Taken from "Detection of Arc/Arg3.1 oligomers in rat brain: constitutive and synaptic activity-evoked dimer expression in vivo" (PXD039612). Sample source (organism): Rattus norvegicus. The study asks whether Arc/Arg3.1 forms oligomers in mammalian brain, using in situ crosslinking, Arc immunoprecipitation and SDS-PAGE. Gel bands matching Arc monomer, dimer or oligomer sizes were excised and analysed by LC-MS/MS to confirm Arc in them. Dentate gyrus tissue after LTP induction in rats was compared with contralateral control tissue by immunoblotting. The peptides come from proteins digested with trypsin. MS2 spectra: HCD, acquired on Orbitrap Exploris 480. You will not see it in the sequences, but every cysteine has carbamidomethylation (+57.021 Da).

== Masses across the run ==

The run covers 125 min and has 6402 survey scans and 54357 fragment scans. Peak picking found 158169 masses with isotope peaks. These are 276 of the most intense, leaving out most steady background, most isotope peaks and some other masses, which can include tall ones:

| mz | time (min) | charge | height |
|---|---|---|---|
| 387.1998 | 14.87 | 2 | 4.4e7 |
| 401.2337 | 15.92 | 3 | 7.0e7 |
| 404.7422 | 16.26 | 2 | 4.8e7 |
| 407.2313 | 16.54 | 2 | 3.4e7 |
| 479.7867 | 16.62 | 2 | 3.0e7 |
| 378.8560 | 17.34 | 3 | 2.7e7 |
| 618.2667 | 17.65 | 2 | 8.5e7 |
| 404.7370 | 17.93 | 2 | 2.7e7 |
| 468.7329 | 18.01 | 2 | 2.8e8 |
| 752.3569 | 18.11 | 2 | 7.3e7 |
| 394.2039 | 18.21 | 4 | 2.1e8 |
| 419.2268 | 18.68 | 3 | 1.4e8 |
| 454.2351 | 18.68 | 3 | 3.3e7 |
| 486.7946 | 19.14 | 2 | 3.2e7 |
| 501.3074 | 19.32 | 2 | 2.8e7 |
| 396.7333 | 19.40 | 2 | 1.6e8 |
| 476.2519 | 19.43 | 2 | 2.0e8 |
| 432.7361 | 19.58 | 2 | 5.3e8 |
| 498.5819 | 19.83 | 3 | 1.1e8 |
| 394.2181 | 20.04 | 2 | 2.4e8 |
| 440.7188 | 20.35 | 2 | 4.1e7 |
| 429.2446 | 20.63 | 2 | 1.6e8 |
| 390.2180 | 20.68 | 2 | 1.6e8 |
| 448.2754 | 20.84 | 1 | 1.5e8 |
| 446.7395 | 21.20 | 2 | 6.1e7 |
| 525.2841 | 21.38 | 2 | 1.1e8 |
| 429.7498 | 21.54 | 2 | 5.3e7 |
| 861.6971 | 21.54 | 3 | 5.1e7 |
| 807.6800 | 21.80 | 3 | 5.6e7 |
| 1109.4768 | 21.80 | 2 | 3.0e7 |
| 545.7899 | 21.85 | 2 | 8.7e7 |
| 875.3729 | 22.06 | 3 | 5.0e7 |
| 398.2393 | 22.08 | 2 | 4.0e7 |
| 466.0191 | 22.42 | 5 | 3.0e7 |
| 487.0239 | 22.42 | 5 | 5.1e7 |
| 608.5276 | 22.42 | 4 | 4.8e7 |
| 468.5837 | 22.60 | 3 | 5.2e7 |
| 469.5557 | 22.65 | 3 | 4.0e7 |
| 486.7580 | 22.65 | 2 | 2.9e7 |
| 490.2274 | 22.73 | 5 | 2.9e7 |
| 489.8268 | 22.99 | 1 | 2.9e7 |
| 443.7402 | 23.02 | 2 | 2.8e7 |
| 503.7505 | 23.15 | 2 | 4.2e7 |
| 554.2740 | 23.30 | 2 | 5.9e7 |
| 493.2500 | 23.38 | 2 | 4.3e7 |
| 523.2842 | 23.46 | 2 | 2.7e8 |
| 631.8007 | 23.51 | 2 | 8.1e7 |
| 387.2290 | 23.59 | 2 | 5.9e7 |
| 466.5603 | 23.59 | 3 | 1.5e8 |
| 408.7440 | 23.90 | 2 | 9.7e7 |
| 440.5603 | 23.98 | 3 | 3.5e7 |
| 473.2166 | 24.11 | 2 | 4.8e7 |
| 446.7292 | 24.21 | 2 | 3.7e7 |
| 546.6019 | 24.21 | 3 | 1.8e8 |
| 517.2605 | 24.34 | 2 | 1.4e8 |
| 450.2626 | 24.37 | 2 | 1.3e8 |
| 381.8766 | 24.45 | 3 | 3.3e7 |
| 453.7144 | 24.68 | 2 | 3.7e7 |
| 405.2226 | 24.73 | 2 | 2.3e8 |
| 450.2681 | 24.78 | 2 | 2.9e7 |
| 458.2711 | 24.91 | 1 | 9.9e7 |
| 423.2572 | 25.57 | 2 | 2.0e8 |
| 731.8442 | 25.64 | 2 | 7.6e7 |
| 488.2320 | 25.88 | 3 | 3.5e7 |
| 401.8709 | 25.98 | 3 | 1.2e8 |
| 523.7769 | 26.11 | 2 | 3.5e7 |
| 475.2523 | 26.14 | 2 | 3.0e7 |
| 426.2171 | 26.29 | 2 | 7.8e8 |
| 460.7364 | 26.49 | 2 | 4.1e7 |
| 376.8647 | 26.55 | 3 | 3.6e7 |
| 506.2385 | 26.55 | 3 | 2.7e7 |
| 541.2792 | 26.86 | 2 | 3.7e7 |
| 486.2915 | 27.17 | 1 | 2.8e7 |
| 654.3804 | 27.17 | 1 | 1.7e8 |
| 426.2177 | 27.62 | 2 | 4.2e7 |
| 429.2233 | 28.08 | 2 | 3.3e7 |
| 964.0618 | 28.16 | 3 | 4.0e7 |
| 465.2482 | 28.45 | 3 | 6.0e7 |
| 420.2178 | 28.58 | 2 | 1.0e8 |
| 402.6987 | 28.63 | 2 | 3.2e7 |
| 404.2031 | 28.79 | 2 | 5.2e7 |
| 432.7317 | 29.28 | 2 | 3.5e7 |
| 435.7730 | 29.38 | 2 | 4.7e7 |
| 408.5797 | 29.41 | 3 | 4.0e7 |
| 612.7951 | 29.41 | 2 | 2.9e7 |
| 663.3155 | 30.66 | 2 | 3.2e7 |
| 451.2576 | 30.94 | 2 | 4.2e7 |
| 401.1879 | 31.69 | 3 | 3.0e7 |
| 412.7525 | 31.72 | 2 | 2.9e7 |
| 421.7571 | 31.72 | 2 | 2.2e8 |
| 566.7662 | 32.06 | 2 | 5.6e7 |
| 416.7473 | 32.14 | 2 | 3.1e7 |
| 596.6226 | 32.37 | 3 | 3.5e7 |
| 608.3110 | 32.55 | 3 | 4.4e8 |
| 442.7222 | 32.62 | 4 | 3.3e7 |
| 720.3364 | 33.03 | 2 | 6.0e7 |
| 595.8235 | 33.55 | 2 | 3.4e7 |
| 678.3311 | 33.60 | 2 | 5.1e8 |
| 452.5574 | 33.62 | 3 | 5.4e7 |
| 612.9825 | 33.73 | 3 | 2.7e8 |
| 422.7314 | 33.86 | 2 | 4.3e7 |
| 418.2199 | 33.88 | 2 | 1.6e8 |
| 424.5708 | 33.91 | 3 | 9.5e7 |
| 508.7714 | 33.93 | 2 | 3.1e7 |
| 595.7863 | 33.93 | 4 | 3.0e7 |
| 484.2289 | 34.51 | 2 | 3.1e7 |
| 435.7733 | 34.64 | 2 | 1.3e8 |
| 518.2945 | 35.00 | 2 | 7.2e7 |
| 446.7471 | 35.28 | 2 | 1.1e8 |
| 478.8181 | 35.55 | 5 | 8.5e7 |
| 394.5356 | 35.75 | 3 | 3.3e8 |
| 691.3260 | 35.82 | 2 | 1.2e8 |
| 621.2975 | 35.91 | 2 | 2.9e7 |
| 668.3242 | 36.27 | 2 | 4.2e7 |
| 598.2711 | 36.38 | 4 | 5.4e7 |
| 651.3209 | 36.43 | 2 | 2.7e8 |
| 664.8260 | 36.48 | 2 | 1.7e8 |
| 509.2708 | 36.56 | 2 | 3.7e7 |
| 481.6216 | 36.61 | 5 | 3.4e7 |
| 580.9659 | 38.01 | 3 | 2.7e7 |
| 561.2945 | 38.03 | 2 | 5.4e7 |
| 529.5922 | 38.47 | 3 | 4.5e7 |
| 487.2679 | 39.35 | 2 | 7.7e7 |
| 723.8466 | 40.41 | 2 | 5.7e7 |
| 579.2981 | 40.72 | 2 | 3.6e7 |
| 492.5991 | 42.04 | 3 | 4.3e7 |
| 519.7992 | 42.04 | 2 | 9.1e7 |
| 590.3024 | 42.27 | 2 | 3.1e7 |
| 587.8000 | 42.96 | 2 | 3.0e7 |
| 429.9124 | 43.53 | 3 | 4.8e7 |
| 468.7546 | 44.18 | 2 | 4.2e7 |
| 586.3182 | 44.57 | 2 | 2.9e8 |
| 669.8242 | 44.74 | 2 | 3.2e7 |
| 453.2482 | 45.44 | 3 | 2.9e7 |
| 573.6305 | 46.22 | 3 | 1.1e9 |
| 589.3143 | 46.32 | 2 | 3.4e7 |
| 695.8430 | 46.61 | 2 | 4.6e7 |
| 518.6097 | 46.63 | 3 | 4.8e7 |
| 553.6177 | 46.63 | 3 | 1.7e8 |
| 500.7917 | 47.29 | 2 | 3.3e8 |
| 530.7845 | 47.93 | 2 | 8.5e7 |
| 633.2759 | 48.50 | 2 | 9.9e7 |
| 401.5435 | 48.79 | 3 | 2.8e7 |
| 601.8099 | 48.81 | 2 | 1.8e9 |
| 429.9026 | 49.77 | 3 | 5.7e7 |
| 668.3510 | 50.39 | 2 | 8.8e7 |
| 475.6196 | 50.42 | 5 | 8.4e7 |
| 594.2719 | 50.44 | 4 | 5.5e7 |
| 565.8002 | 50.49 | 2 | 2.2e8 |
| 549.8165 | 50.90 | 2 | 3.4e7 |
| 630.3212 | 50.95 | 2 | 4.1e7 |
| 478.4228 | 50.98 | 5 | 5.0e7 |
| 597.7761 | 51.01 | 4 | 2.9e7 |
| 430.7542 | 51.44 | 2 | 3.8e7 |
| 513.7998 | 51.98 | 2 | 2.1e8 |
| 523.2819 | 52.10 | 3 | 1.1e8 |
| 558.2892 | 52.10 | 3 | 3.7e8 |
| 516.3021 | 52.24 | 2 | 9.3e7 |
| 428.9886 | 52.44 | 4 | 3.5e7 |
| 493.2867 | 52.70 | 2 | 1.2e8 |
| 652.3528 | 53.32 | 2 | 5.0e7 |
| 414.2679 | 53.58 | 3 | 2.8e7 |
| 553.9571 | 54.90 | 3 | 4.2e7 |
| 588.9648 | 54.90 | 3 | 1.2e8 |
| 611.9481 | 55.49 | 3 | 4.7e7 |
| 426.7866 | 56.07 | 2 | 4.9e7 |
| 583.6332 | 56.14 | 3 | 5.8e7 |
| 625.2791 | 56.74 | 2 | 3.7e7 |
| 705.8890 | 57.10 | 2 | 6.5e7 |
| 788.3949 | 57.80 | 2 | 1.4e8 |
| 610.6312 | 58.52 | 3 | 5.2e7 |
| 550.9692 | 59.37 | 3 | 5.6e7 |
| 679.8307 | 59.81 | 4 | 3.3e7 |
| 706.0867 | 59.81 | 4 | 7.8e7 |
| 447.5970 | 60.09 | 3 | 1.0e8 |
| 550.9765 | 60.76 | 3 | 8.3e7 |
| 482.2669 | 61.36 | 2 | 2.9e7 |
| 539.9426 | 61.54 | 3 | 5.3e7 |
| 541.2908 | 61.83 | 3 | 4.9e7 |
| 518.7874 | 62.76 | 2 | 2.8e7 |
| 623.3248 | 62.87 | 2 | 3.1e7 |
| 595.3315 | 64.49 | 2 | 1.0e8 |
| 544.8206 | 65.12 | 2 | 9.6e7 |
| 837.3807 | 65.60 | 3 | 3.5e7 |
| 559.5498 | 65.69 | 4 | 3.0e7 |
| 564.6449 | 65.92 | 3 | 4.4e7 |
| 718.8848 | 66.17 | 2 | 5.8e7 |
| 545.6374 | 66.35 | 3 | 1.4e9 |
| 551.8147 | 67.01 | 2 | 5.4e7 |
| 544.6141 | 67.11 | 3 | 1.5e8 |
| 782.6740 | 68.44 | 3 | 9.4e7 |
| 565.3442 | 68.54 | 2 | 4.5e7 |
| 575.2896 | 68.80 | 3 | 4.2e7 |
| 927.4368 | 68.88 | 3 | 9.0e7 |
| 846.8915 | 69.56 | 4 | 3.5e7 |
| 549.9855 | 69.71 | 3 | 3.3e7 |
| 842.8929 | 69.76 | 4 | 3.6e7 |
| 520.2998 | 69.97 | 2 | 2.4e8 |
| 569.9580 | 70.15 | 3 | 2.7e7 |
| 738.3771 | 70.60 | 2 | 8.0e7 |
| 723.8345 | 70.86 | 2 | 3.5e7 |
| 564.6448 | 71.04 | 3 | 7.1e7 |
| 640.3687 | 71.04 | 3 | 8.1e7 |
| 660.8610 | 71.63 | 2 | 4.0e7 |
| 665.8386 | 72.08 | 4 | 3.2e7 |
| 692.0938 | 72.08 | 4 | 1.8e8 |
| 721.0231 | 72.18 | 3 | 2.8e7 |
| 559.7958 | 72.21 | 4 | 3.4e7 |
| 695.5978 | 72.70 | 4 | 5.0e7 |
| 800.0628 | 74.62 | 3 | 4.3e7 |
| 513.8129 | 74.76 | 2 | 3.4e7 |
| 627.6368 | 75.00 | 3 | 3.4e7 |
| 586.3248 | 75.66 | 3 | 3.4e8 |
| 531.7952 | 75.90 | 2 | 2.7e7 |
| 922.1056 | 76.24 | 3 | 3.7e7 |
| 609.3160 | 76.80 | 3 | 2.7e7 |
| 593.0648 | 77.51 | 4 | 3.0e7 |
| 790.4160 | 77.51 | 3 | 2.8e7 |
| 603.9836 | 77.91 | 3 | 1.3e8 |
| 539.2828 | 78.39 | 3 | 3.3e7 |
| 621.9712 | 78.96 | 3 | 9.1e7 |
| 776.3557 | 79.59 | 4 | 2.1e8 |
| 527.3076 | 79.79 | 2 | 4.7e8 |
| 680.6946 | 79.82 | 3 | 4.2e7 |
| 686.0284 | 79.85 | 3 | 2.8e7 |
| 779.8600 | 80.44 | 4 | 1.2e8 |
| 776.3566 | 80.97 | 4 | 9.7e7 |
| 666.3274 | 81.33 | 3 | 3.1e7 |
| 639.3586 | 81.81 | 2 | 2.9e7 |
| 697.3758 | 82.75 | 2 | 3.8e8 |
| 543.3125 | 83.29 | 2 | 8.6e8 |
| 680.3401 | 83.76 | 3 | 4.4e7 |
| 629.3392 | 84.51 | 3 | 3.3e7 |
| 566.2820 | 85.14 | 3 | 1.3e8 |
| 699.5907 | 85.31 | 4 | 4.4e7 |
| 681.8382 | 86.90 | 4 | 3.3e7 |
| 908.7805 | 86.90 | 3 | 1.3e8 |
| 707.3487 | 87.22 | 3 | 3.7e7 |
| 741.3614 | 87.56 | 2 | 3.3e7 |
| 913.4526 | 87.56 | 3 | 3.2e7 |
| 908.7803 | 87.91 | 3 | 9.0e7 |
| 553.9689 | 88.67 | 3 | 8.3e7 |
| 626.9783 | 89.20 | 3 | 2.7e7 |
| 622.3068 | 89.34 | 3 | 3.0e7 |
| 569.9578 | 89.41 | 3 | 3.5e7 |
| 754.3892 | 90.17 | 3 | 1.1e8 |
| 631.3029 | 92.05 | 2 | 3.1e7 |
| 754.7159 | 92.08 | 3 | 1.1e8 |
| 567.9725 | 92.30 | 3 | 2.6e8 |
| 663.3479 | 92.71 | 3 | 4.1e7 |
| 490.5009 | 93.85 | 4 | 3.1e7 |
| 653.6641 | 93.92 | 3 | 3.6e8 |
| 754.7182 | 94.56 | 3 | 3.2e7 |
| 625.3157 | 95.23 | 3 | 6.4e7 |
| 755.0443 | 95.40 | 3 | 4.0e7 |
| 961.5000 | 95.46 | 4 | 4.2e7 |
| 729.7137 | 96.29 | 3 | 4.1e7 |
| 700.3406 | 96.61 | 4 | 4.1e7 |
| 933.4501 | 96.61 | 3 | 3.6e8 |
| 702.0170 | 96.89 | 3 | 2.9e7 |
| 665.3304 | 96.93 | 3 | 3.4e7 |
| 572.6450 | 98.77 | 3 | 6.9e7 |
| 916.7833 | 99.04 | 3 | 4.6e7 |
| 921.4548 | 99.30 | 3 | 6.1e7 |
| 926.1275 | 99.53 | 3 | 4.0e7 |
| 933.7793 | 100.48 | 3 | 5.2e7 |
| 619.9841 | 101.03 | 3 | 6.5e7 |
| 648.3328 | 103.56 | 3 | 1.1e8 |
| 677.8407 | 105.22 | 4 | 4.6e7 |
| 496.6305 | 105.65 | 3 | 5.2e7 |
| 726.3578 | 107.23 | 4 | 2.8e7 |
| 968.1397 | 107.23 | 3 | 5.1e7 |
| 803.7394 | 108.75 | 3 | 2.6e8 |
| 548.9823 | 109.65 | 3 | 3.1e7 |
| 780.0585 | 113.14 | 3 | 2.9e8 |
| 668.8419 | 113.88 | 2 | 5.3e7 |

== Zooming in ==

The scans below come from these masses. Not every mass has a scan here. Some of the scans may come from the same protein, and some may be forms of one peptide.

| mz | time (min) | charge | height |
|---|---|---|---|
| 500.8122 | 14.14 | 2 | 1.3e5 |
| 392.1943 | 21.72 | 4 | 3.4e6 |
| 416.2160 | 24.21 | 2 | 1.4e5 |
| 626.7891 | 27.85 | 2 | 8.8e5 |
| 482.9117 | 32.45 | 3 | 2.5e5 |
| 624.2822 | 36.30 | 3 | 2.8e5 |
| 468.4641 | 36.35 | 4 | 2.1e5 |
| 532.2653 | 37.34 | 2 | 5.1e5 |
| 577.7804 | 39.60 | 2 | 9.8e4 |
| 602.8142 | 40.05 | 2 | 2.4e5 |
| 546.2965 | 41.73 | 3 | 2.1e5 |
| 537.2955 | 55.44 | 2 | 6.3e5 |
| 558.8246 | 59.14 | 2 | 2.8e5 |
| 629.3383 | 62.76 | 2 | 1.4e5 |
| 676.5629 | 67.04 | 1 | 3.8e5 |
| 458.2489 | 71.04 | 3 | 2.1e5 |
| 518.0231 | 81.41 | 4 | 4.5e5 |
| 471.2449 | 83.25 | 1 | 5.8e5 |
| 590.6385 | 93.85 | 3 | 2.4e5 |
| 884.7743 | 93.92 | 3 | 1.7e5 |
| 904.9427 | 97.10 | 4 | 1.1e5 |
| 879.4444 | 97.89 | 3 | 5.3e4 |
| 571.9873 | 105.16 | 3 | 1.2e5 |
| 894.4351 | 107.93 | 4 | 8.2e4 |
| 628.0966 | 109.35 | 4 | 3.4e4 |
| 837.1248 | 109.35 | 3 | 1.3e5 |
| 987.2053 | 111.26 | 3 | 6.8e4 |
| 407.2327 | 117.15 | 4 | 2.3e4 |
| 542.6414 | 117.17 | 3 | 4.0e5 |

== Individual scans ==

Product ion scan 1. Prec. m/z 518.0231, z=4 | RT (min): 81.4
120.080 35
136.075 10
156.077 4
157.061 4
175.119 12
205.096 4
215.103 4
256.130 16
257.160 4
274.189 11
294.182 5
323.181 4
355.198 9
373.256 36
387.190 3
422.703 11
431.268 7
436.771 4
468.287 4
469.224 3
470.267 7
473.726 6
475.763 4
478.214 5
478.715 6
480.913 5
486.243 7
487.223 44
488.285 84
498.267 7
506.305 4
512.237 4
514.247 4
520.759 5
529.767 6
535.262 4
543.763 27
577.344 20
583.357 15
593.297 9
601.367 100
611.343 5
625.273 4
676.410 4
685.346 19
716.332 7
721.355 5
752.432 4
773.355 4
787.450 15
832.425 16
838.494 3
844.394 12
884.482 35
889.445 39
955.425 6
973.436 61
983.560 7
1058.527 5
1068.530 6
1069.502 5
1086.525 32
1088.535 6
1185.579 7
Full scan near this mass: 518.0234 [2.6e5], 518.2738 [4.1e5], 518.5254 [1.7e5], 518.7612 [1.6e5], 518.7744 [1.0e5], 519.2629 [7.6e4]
Fragment assignments: no assignments
Call: not identified

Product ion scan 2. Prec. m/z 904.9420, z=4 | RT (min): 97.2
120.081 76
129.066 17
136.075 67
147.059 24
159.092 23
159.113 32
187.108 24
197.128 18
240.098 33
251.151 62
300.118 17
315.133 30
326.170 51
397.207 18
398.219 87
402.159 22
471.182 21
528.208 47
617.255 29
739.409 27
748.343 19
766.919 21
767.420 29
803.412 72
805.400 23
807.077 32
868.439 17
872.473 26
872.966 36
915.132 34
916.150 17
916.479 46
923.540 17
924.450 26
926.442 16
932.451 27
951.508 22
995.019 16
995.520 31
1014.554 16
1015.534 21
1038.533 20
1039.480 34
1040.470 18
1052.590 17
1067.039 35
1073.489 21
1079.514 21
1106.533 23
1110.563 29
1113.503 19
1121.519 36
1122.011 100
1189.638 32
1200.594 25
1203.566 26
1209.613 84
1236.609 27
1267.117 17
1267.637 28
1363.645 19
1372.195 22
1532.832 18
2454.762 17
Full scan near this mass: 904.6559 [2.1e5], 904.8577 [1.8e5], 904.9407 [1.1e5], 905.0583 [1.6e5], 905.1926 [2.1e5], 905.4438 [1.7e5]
Fragment assignments: 923.54 y8 | 1052.59 y9 | 1189.64 y10 | 1532.83 y13 | 766.92 y13²⁺ | 872.47 y15²⁺ | 951.51 y17²⁺ | 995.02 y18²⁺ | 1038.53 y19²⁺ | 1067.04 y20²⁺ | 1110.56 y21²⁺ | 1209.61 y23²⁺ | 1267.12 y24²⁺ | 1372.20 y26²⁺ | 915.13 y26³⁺ | 315.13 b3 | 402.16 b4 | 617.26 b7 | 1200.59 y23-H2O²⁺ | 240.10 b2-H2O | 471.18 b5-H2O | 528.21 b6-H2O | 326.17 internal-PLD | 397.21 internal-APLD | 120.08 imm. F | 159.09 imm. W | 767.42 y13²⁺ isotope | 995.52 y18²⁺ isotope
Call: (ac)-SQGSSGAWAPLDPTSGSSASPNPFVHELHLSGLQR
Reliability: 90%
Source protein: 1-acylglycerol-3-phosphate O-acyltransferase 7 (Lysophosphatidic acid acyltransferase, eta) (Predicted) (Lpcat4, A6HP43)

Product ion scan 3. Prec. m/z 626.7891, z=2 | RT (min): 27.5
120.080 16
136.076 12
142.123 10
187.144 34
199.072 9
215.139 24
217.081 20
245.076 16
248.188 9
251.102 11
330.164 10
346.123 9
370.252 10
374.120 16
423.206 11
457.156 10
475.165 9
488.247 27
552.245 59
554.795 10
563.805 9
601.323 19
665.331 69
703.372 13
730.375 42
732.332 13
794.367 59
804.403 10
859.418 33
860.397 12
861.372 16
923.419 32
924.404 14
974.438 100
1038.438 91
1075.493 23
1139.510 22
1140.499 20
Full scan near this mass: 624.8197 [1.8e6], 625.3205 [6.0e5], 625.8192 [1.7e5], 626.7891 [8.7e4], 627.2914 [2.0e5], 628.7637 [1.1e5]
Fragment assignments: 423.21 y3 | 552.25 y4 | 665.33 y5 | 794.37 y6 | 923.42 y7 | 1038.44 y8 | 1139.51 y9 | 215.14 b2 | 330.16 b3 | 488.25 y4-CH4SO | 730.38 y6-CH4SO | 859.42 y7-CH4SO | 974.44 y8-CH4SO | 1075.49 y9-CH4SO | 187.14 a2 | 199.07 internal-TD-H2O | 217.08 internal-TD | 245.08 internal-DE | 346.12 internal-TDE | 374.12 internal-DEE | 475.17 internal-TDEE
Call: LTDEEIEM(ox)TR
Reliability: 99%
Source protein: Mitochondrial-processing peptidase subunit alpha (Pmpca, P20069)

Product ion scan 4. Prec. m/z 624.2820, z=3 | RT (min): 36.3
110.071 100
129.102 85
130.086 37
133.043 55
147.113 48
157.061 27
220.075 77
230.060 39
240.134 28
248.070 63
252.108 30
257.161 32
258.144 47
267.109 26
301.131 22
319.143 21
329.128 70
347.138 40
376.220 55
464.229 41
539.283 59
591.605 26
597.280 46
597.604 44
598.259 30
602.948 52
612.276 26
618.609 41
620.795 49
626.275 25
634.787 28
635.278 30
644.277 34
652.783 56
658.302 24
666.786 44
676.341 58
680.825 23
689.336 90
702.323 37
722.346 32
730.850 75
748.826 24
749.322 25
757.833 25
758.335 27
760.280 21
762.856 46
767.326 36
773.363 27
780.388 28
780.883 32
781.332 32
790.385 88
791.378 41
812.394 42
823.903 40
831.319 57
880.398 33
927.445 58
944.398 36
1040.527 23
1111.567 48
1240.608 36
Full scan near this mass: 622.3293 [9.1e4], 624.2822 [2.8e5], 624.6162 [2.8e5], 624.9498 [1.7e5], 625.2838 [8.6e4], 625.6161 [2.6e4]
Fragment assignments: 147.11 y1 | 376.22 y3 | 539.28 y4 | 676.34 y5 | 790.39 y6 | 927.45 y7 | 464.23 y7²⁺ | 1040.53 y8 | 1111.57 y9 | 1240.61 y10 | 689.34 y11²⁺ | 762.86 y12²⁺ | 812.39 y13²⁺ | 248.07 b2 | 347.14 b3 | 760.28 b6 | 831.32 b7 | 944.40 b8 | 598.26 b10²⁺ | 666.79 b11²⁺ | 129.10 y1-H2O | 130.09 y1-NH3 | 257.16 y2-H2O | 258.14 y2-NH3 | 773.36 y6-NH3 | 680.83 y11-NH3²⁺ | 780.39 y13-CH4SO²⁺ | 230.06 b2-H2O | 329.13 b3-H2O | 880.40 b8-CH4SO | 133.04 a1 | 220.08 a2 | 319.14 a3 | 602.95 prec-CH4SO³⁺ | 618.61 prec-NH3³⁺ | 252.11 internal-HN | 267.11 internal-HE | 301.13 internal-HY | 110.07 imm. H | 780.88 y13-CH4SO²⁺ isotope
Call: CSVM(ox)HEALHNHYTQK
Reliability: 98%

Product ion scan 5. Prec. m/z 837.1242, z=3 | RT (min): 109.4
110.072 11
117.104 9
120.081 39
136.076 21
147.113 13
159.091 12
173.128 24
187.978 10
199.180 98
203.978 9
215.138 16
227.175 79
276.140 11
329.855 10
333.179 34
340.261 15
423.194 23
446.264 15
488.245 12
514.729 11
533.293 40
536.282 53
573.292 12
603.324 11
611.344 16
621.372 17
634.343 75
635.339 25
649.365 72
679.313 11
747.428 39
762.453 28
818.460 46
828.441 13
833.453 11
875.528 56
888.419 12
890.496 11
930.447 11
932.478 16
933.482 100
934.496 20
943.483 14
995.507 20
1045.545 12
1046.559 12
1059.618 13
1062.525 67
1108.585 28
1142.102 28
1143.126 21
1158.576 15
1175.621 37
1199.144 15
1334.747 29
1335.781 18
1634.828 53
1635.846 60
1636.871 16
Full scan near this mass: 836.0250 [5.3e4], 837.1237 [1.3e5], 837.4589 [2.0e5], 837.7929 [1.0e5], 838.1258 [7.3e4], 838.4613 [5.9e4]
Fragment assignments: 147.11 y1 | 333.18 y3 | 446.26 y4 | 533.29 y5 | 634.34 y6 | 747.43 y7 | 818.46 y8 | 933.48 y9 | 1062.53 y10 | 1175.62 y11 | 1634.83 y15 | 1142.10 y21²⁺ | 227.18 b2 | 340.26 b3 | 762.45 b7 | 875.53 b8 | 1059.62 b10 | 1334.75 b12 | 1158.58 y11-NH3 | 1108.59 b21-H2O²⁺ | 199.18 a2 | 215.14 internal-LT | 110.07 imm. H | 120.08 imm. F
Call: ILLADVHLPSFQLEDALTSIGEK
Reliability: 99%
Source protein: T-complex 11 like 1 (Tcp11l1, A0A8I5ZPS2)

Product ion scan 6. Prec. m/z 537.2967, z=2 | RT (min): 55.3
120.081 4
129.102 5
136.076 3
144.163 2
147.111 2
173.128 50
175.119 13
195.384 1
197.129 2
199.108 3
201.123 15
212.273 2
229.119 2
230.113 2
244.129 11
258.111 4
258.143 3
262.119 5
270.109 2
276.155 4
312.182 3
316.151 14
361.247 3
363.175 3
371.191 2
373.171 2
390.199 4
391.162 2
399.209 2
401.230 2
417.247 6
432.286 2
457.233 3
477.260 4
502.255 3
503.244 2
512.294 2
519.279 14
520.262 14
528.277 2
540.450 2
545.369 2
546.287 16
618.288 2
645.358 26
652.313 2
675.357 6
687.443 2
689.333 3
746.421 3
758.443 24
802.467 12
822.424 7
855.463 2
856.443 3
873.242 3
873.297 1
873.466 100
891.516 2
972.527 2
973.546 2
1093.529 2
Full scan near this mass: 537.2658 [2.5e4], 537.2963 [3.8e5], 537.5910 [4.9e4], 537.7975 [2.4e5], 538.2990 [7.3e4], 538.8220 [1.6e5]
Fragment assignments: 175.12 y1 | 417.25 y3 | 546.29 y4 | 645.36 y5 | 758.44 y6 | 873.47 y7 | 972.53 y8 | 201.12 b2 | 316.15 b3 | 528.28 y4-H2O | 855.46 y7-H2O | 856.44 y7-NH3 | 173.13 a2 | 229.12 internal-DL
Call: TVDLVELER
Reliability: 99%
Source protein: Mitochondrial-processing peptidase subunit alpha (Pmpca, P20069)

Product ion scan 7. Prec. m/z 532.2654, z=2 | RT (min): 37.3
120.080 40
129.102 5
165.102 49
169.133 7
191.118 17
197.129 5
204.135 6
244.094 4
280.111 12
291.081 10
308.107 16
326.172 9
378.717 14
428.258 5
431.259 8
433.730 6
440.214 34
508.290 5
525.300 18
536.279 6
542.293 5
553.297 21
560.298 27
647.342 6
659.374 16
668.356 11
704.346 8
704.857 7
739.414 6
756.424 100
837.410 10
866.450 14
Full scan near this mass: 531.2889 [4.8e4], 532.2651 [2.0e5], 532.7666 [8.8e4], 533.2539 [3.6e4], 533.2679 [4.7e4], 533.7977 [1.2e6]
Fragment assignments: 204.14 y2 | 431.26 y4 | 560.30 y5 | 659.37 y6 | 756.42 y7 | 378.72 y7²⁺ | 308.11 b2 | 129.10 y1-H2O | 542.29 y5-H2O | 280.11 a2 | 169.13 internal-PV-CO | 197.13 internal-PV | 244.09 internal-EN | 326.17 internal-PVE | 440.21 internal-PVEN | 553.30 internal-PVENI | 120.08 imm. F
Call: FCPVENIGK
Reliability: 99%
Source protein: Mitochondrial-processing peptidase subunit alpha (Pmpca, P20069)

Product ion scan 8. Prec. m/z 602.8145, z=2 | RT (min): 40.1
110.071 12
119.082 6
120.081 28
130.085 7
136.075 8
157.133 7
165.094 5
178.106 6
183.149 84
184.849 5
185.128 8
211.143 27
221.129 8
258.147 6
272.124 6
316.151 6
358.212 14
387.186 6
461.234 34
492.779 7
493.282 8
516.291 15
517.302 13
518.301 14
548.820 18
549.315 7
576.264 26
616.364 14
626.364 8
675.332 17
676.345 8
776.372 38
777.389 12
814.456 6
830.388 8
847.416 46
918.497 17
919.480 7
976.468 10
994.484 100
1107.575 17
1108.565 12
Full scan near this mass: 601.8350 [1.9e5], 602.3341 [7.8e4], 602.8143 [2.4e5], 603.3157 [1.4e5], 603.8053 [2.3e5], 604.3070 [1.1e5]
Fragment assignments: 461.23 y4 | 576.26 y5 | 675.33 y6 | 776.37 y7 | 847.42 y8 | 994.48 y9 | 1107.58 y10 | 211.14 b2 | 358.21 b3 | 130.09 y1-NH3 | 258.15 y2-H2O | 387.19 y3-NH3 | 830.39 y8-NH3 | 976.47 y9-H2O | 183.15 a2 | 272.12 internal-VDG | 316.15 internal-TVD | 120.08 imm. F
Call: PIFATVDGQEK
Reliability: 99%
Source protein: Mitochondrial-processing peptidase subunit alpha (Pmpca, P20069)

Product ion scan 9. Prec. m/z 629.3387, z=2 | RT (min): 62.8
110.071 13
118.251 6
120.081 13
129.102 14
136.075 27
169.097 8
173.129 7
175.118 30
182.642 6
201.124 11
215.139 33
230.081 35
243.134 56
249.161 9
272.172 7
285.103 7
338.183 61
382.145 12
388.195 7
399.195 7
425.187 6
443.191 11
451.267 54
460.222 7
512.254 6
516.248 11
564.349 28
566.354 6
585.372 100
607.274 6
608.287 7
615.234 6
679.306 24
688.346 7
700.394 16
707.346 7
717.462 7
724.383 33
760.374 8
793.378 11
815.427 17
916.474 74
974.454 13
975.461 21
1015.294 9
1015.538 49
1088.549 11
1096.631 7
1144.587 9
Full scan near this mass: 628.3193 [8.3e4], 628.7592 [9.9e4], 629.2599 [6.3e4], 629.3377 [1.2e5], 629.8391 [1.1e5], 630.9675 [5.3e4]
Fragment assignments: 175.12 y1 | 585.37 y5 | 700.39 y6 | 815.43 y7 | 916.47 y8 | 1015.54 y9 | 1144.59 y10 | 243.13 b2 | 215.14 a2 | 173.13 internal-VT-CO | 201.12 internal-VT
Call: LEVTDDPLLSR
Reliability: 99%
Source protein: Matrix remodeling-associated protein 8 (Mxra8, Q5XI43)

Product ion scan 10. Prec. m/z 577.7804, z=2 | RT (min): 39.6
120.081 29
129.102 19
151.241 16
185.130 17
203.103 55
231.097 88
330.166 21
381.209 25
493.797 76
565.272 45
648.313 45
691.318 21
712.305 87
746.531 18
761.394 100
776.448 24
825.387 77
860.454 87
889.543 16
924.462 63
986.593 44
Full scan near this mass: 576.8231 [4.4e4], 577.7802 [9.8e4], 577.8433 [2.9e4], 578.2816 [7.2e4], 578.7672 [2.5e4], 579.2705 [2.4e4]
Fragment assignments: 565.27 y4 | 712.31 y5 | 825.39 y6 | 924.46 y7 | 231.10 b2 | 330.17 b3 | 648.31 y5-CH4SO | 761.39 y6-CH4SO | 203.10 a2 | 120.08 imm. F
Call: TEVLM(ox)ENFR
Reliability: 99%
Source protein: RuvB-like 1 (Ruvbl1, P60123)

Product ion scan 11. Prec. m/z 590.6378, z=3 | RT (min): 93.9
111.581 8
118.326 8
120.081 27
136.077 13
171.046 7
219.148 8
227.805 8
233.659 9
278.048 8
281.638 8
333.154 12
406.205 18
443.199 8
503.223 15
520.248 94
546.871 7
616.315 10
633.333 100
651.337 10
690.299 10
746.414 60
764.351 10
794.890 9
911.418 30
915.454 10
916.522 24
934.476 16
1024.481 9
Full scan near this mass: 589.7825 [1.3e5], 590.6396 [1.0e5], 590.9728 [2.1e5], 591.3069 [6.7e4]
Fragment assignments: 406.21 y4 | 520.25 y5 | 633.33 y6 | 746.41 y7 | 916.52 y9 | 333.15 b3 | 911.42 b8 | 1024.48 b9 | 503.22 y5-NH3 | 616.32 y6-NH3 | 120.08 imm. F
Call: FGQFCTLGILINSGSR
Reliability: 90%
Source protein: Mitochondrial-processing peptidase subunit alpha (Pmpca, P20069)

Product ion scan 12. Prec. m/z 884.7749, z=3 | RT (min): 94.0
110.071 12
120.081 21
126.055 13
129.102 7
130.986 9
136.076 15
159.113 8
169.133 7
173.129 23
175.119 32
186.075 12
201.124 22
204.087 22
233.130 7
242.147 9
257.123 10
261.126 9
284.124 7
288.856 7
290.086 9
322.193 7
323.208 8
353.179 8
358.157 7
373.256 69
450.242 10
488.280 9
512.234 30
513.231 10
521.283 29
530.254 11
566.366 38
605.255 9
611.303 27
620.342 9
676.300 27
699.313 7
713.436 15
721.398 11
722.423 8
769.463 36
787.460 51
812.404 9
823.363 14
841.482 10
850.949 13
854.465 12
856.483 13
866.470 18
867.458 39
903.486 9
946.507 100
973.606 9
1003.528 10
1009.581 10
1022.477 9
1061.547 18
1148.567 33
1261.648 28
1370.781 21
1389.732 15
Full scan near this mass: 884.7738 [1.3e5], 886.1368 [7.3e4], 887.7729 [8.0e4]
Fragment assignments: 175.12 y1 | 322.19 y2 | 450.24 y4 | 521.28 y5 | 620.34 y6 | 721.40 y7 | 946.51 y9 | 1061.55 y10 | 1148.57 y11 | 1261.65 y12 | 1389.73 y13 | 261.13 b2 | 605.26 b5 | 676.30 b6 | 823.36 b7 | 1022.48 b9 | 233.13 a2 | 120.08 imm. F
Call: M(ox)ISQEAFAQQLQLSDPQTVAGAFR
Reliability: 99%
Source protein: 1-acylglycerol-3-phosphate O-acyltransferase 7 (Lysophosphatidic acid acyltransferase, eta) (Predicted) (Lpcat4, A6HP43)

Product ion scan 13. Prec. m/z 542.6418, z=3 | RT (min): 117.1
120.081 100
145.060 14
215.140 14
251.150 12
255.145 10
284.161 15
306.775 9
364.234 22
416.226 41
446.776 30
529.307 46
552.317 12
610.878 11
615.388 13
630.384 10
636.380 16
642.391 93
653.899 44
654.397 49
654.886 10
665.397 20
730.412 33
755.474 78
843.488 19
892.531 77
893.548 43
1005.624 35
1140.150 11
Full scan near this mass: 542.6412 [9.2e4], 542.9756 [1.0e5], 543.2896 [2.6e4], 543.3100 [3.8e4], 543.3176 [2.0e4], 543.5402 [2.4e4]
Fragment assignments: 416.23 y4 | 529.31 y5 | 642.39 y6 | 755.47 y7 | 892.53 y8 | 446.78 y8²⁺ | 1005.62 y9 | 653.90 y12²⁺ | 255.15 y2-NH3 | 145.06 a2 | 215.14 internal-TI | 251.15 internal-LH | 364.23 internal-ILH | 120.08 imm. F | 654.40 y12²⁺ isotope
Call: DGFSTILHLLLGSPR
Reliability: 90%
Source protein: 1-acylglycerol-3-phosphate O-acyltransferase 7 (Lysophosphatidic acid acyltransferase, eta) (Predicted) (Lpcat4, A6HP43)

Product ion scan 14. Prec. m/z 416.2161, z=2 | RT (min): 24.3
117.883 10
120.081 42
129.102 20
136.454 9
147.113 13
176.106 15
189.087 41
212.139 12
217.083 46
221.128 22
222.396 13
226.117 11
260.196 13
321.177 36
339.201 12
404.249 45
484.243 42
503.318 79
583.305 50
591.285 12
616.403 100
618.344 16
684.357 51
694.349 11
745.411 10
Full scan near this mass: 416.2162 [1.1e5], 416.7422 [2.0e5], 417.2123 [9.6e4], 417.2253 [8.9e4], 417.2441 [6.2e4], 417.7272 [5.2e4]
Fragment assignments: 147.11 y1 | 321.18 y3 | 484.24 y4 | 583.31 y5 | 684.36 y6 | 129.10 y1-H2O | 221.13 a2 | 120.08 imm. F
Call: FTVYSSK
Reliability: 99%
Source protein: Cyclin-dependent kinase 14 (Cdk14, A0A8I6A7V5)

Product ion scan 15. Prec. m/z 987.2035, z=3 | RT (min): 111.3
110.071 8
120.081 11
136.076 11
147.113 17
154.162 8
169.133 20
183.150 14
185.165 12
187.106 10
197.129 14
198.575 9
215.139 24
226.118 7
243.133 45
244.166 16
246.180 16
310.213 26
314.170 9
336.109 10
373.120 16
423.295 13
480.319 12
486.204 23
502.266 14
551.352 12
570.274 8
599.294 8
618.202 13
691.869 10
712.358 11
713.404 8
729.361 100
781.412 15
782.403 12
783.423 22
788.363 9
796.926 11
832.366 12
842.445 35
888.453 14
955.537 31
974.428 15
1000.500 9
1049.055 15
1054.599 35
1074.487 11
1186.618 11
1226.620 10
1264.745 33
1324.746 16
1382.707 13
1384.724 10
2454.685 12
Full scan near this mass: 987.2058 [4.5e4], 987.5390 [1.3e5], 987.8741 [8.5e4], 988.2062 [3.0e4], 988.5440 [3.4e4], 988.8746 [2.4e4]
Fragment assignments: 147.11 y1 | 244.17 y2 | 729.36 y6 | 842.45 y7 | 955.54 y8 | 1054.60 y9 | 1264.75 y11 | 243.13 b2 | 314.17 b3 | 215.14 a2 | 169.13 internal-PV-CO | 197.13 internal-PV | 310.21 internal-PVL | 373.12 internal-PCD | 423.30 internal-PIVL | 480.32 internal-PVLVA | 486.20 internal-LPCD | 551.35 internal-PVLVAA | 110.07 imm. H | 120.08 imm. F
Call: LEAPVLVAAPHSTFFDPIVLLPCDLPK
Reliability: 90%
Source protein: 1-acylglycerol-3-phosphate O-acyltransferase 7 (Lysophosphatidic acid acyltransferase, eta) (Predicted) (Lpcat4, A6HP43)

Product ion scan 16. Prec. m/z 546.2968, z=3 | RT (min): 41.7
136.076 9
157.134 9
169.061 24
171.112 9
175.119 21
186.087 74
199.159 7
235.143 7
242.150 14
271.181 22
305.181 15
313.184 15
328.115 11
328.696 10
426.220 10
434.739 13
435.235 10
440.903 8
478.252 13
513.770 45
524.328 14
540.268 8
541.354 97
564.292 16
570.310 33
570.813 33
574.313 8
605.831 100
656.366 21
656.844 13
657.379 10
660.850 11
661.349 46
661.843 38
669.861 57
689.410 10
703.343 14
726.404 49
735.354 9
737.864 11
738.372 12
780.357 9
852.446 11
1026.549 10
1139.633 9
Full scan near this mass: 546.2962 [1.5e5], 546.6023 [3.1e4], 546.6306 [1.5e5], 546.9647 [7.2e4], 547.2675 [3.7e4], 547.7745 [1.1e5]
Fragment assignments: 175.12 y1 | 541.35 y4 | 271.18 y4²⁺ | 328.70 y5²⁺ | 434.74 y7²⁺ | 478.25 y8²⁺ | 1026.55 y9 | 513.77 y9²⁺ | 1139.63 y10 | 570.31 y10²⁺ | 605.83 y11²⁺ | 669.86 y12²⁺ | 726.40 y13²⁺ | 186.09 b2 | 524.33 y4-NH3 | 426.22 y7-NH3²⁺ | 660.85 y12-H2O²⁺ | 661.35 y12-NH3²⁺ | 169.06 b2-NH3 | 242.15 internal-QI | 328.12 internal-PDD | 570.81 y10²⁺ isotope
Call: GQIQALASPDDPIRR
Reliability: 99%
Source protein: T-complex 11 like 1 (Tcp11l1, A0A8I5ZPS2)

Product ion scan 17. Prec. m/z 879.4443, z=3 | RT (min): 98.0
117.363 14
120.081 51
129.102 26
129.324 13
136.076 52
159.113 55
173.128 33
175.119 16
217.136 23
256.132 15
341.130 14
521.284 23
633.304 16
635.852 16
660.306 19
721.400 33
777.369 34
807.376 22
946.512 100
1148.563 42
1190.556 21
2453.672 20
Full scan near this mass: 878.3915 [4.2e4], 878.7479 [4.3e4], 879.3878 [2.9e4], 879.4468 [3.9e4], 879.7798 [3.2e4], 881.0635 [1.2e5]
Relative to scan 12, the neutral mass is about 15.99 Da lighter. Recurring here: that scan's y1, y5, y7, y9 and y11. Shifted by that mass: scan 12's b6 to 660.31, b7 to 807.38.
Fragment assignments: 175.12 y1 | 521.28 y5 | 721.40 y7 | 946.51 y9 | 1148.56 y11 | 660.31 b6 | 807.38 b7 | 217.14 a2 | 120.08 imm. F
Call: MISQEAFAQQLQLSDPQTVAGAFR
Reliability: 90%
Source protein: 1-acylglycerol-3-phosphate O-acyltransferase 7 (Lysophosphatidic acid acyltransferase, eta) (Predicted) (Lpcat4, A6HP43)

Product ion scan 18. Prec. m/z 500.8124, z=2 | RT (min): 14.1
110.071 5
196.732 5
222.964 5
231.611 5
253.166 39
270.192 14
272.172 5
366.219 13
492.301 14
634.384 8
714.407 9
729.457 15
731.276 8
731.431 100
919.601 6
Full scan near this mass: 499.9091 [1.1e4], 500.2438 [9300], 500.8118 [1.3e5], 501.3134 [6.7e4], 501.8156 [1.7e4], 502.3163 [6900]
Fragment assignments: 272.17 y2 | 634.38 y5 | 731.43 y6 | 366.22 y6²⁺ | 270.19 b2 | 729.46 b6 | 714.41 y6-NH3 | 253.17 b2-NH3 | 492.30 prec-NH3²⁺ | 110.07 imm. H
Call: LRPPHKPR
Reliability: 75%
Runners-up: another sequence or form - 25%
Source protein: 1-acylglycerol-3-phosphate O-acyltransferase 7 (Lysophosphatidic acid acyltransferase, eta) (Predicted) (Lpcat4, A6HP43), if the peptide is right

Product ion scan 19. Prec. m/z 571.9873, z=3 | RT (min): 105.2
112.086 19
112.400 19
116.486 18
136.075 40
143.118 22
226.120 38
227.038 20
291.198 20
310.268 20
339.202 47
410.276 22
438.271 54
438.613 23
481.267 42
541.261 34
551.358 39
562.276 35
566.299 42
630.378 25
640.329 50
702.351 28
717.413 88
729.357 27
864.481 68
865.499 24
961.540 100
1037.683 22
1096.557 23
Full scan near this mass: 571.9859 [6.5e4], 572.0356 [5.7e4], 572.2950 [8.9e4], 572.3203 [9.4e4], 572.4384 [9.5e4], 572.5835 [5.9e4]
Fragment assignments: 630.38 y6 | 717.41 y7 | 864.48 y8 | 961.54 y9 | 481.27 y9²⁺ | 541.26 b6 | 640.33 b7 | 226.12 internal-PGA | 339.20 internal-PGAL | 438.27 internal-PGALV | 551.36 internal-PGALVI
Call: SDPGALVIPFSGALELK
Reliability: 90%
Source protein: Obg-like ATPase 1 (Ola1, A0JPJ7)

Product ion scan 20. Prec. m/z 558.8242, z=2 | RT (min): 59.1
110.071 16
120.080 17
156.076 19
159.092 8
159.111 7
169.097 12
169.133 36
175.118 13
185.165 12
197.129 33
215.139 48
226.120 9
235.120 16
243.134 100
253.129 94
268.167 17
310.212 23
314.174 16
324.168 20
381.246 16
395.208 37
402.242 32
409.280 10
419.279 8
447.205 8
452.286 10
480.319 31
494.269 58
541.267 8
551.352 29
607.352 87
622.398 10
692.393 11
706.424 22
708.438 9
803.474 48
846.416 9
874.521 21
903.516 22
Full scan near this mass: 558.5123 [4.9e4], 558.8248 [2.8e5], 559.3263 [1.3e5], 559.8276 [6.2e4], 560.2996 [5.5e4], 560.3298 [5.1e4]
Fragment assignments: 156.08 y1 | 253.13 y2 | 324.17 y3 | 395.21 y4 | 494.27 y5 | 607.35 y6 | 706.42 y7 | 803.47 y8 | 402.24 y8²⁺ | 874.52 y9 | 243.13 b2 | 314.17 b3 | 235.12 y2-H2O | 215.14 a2 | 169.10 internal-AP | 169.13 internal-PV-CO | 197.13 internal-PV | 268.17 internal-APV | 310.21 internal-PVL | 381.25 internal-APVL | 409.28 internal-PVLV | 480.32 internal-PVLVA | 551.35 internal-PVLVAA | 110.07 imm. H
Call: LEAPVLVAAPH
Reliability: 99%
Source protein: 1-acylglycerol-3-phosphate O-acyltransferase 7 (Lysophosphatidic acid acyltransferase, eta) (Predicted) (Lpcat4, A6HP43)

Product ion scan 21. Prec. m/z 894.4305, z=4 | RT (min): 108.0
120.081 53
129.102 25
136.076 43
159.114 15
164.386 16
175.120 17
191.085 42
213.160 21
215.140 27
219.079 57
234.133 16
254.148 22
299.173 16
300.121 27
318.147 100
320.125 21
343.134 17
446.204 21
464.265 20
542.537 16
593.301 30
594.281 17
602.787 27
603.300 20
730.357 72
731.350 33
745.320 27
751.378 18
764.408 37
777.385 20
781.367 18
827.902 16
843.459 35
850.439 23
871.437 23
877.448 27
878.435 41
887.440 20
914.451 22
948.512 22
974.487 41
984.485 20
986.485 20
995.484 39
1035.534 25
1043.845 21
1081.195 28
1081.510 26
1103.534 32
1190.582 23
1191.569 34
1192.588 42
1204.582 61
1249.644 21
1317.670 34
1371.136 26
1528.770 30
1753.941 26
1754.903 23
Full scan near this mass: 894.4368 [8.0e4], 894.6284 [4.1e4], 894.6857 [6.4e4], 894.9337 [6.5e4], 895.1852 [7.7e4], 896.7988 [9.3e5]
Fragment assignments: 175.12 y1 | 464.27 y4 | 593.30 y5 | 730.36 y6 | 843.46 y7 | 974.49 y8 | 1103.53 y9 | 1204.58 y10 | 602.79 y10²⁺ | 1317.67 y11 | 764.41 y13²⁺ | 877.45 y15²⁺ | 1043.85 y26³⁺ | 219.08 b2 | 318.15 b3 | 446.20 b4 | 594.28 y10-NH3²⁺ | 254.15 b3-CH4SO | 191.09 a2 | 878.44 prec-CH4SO⁴⁺ | 215.14 internal-LT | 299.17 internal-AVQ | 120.08 imm. F
Call: M(ox)AVQFELEDLNM(ox)RPDPEPLLTEMIHEAAFR
Reliability: 90%
Source protein: Mitochondrial-processing peptidase subunit alpha (Pmpca, P20069)

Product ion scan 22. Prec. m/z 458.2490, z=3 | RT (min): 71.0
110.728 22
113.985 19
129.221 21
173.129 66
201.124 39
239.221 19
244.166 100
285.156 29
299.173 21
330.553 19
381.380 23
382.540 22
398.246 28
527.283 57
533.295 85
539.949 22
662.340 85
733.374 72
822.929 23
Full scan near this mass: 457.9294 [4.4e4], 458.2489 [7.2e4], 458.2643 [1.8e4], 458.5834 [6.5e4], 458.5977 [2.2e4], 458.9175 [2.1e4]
Fragment assignments: 533.30 y5 | 662.34 y6 | 733.37 y7 | 382.54 y11³⁺ | 299.17 b3 | 398.25 b4 | 527.28 b5 | 173.13 internal-SL-CO | 201.12 internal-SL | 285.16 internal-NAV
Call: INAVELAEGSLEK
Reliability: 99%
Source protein: T-complex 11 like 1 (Tcp11l1, A0A8I5ZPS2)

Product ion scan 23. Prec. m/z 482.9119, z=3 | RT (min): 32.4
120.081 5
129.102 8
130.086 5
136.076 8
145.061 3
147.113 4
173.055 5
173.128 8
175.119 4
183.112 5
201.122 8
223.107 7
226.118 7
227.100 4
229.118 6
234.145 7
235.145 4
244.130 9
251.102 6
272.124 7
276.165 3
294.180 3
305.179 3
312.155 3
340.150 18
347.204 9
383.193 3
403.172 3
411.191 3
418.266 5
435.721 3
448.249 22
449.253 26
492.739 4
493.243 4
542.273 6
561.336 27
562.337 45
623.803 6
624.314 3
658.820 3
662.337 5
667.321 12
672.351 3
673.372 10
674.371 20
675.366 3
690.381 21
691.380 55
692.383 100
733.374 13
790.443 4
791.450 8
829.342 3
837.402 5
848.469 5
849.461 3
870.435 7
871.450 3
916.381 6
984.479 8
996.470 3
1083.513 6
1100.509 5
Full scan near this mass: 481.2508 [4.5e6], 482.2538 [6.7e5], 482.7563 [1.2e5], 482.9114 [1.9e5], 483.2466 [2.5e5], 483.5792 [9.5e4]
Fragment assignments: 147.11 y1 | 234.15 y2 | 305.18 y3 | 418.27 y4 | 662.34 y6 | 733.37 y7 | 870.44 y8 | 435.72 y8²⁺ | 984.48 y9 | 492.74 y9²⁺ | 542.27 y10²⁺ | 623.80 y11²⁺ | 667.32 y12²⁺ | 201.12 b2 | 129.10 y1-H2O | 130.09 y1-NH3 | 658.82 y12-NH3²⁺ | 183.11 b2-H2O | 173.13 a2 | 136.08 imm. Y | 493.24 y9²⁺ isotope
Call: LSYVNHAEDLASK
Reliability: 99%
Source protein: Cyclin-dependent kinase 14 (Cdk14, A0A8I6A7V5)

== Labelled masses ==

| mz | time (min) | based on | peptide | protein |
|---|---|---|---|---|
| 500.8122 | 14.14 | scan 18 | LRPPHKPR (uncertain) | Lpcat4, if the peptide is right |
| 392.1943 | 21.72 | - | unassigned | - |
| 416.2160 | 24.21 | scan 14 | FTVYSSK | Cdk14 |
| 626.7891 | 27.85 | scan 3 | LTDEEIEM(ox)TR | Pmpca |
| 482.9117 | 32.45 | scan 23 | LSYVNHAEDLASK | Cdk14 |
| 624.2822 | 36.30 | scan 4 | CSVM(ox)HEALHNHYTQK | - |
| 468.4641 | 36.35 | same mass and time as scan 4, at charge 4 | CSVM(ox)HEALHNHYTQK | - |
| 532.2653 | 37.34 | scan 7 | FCPVENIGK | Pmpca |
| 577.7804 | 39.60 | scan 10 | TEVLM(ox)ENFR | Ruvbl1 |
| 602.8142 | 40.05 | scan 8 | PIFATVDGQEK | Pmpca |
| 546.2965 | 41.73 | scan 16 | GQIQALASPDDPIRR | Tcp11l1 |
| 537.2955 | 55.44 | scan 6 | TVDLVELER | Pmpca |
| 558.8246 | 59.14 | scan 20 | LEAPVLVAAPH | Lpcat4 |
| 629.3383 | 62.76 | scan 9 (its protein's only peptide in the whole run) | LEVTDDPLLSR | Mxra8 (rests on one peptide) |
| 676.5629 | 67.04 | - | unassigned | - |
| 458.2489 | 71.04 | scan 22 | INAVELAEGSLEK | Tcp11l1 |
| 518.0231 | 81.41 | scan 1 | unassigned | - |
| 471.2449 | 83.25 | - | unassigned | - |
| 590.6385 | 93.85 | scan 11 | FGQFCTLGILINSGSR | Pmpca |
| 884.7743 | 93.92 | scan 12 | M(ox)ISQEAFAQQLQLSDPQTVAGAFR | Lpcat4 |
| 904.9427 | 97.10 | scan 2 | (ac)-SQGSSGAWAPLDPTSGSSASPNPFVHELHLSGLQR | Lpcat4 |
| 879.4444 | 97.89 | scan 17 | MISQEAFAQQLQLSDPQTVAGAFR | Lpcat4 |
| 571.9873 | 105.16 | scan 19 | SDPGALVIPFSGALELK | Ola1 |
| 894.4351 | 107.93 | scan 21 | M(ox)AVQFELEDLNM(ox)RPDPEPLLTEMIHEAAFR | Pmpca |
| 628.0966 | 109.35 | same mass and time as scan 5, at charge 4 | ILLADVHLPSFQLEDALTSIGEK | Tcp11l1 |
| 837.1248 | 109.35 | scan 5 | ILLADVHLPSFQLEDALTSIGEK | Tcp11l1 |
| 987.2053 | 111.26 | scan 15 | LEAPVLVAAPHSTFFDPIVLLPCDLPK | Lpcat4 |
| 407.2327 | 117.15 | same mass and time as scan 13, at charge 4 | DGFSTILHLLLGSPR | Lpcat4 |
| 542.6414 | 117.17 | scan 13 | DGFSTILHLLLGSPR | Lpcat4 |

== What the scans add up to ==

- Scans 2, 12, 13, 15, 17 and 20: 5 peptides of 1-acylglycerol-3-phosphate O-acyltransferase 7 (Lysophosphatidic acid acyltransferase, eta) (Predicted) (Lpcat4, A6HP43). These scans cover residues 2-36, 119-145, 354-377 and 431-445 of its 522 residues. Scan 18 may belong here too.
- Scans 3, 6, 7, 8, 11 and 21: 6 peptides of Mitochondrial-processing peptidase subunit alpha (Pmpca, P20069). These scans cover residues 53-63, 83-98, 175-214, 223-231 and 417-425 of its 524 residues.
- Scans 5, 16 and 22: 3 peptides of T-complex 11 like 1 (Tcp11l1, A0A8I5ZPS2). These scans cover residues 90-102, 377-399 and 426-440 of its 548 residues.
- Scans 14 and 23: 2 peptides of Cyclin-dependent kinase 14 (Cdk14, A0A8I6A7V5). These scans cover residues 379-385 and 394-406 of its 477 residues.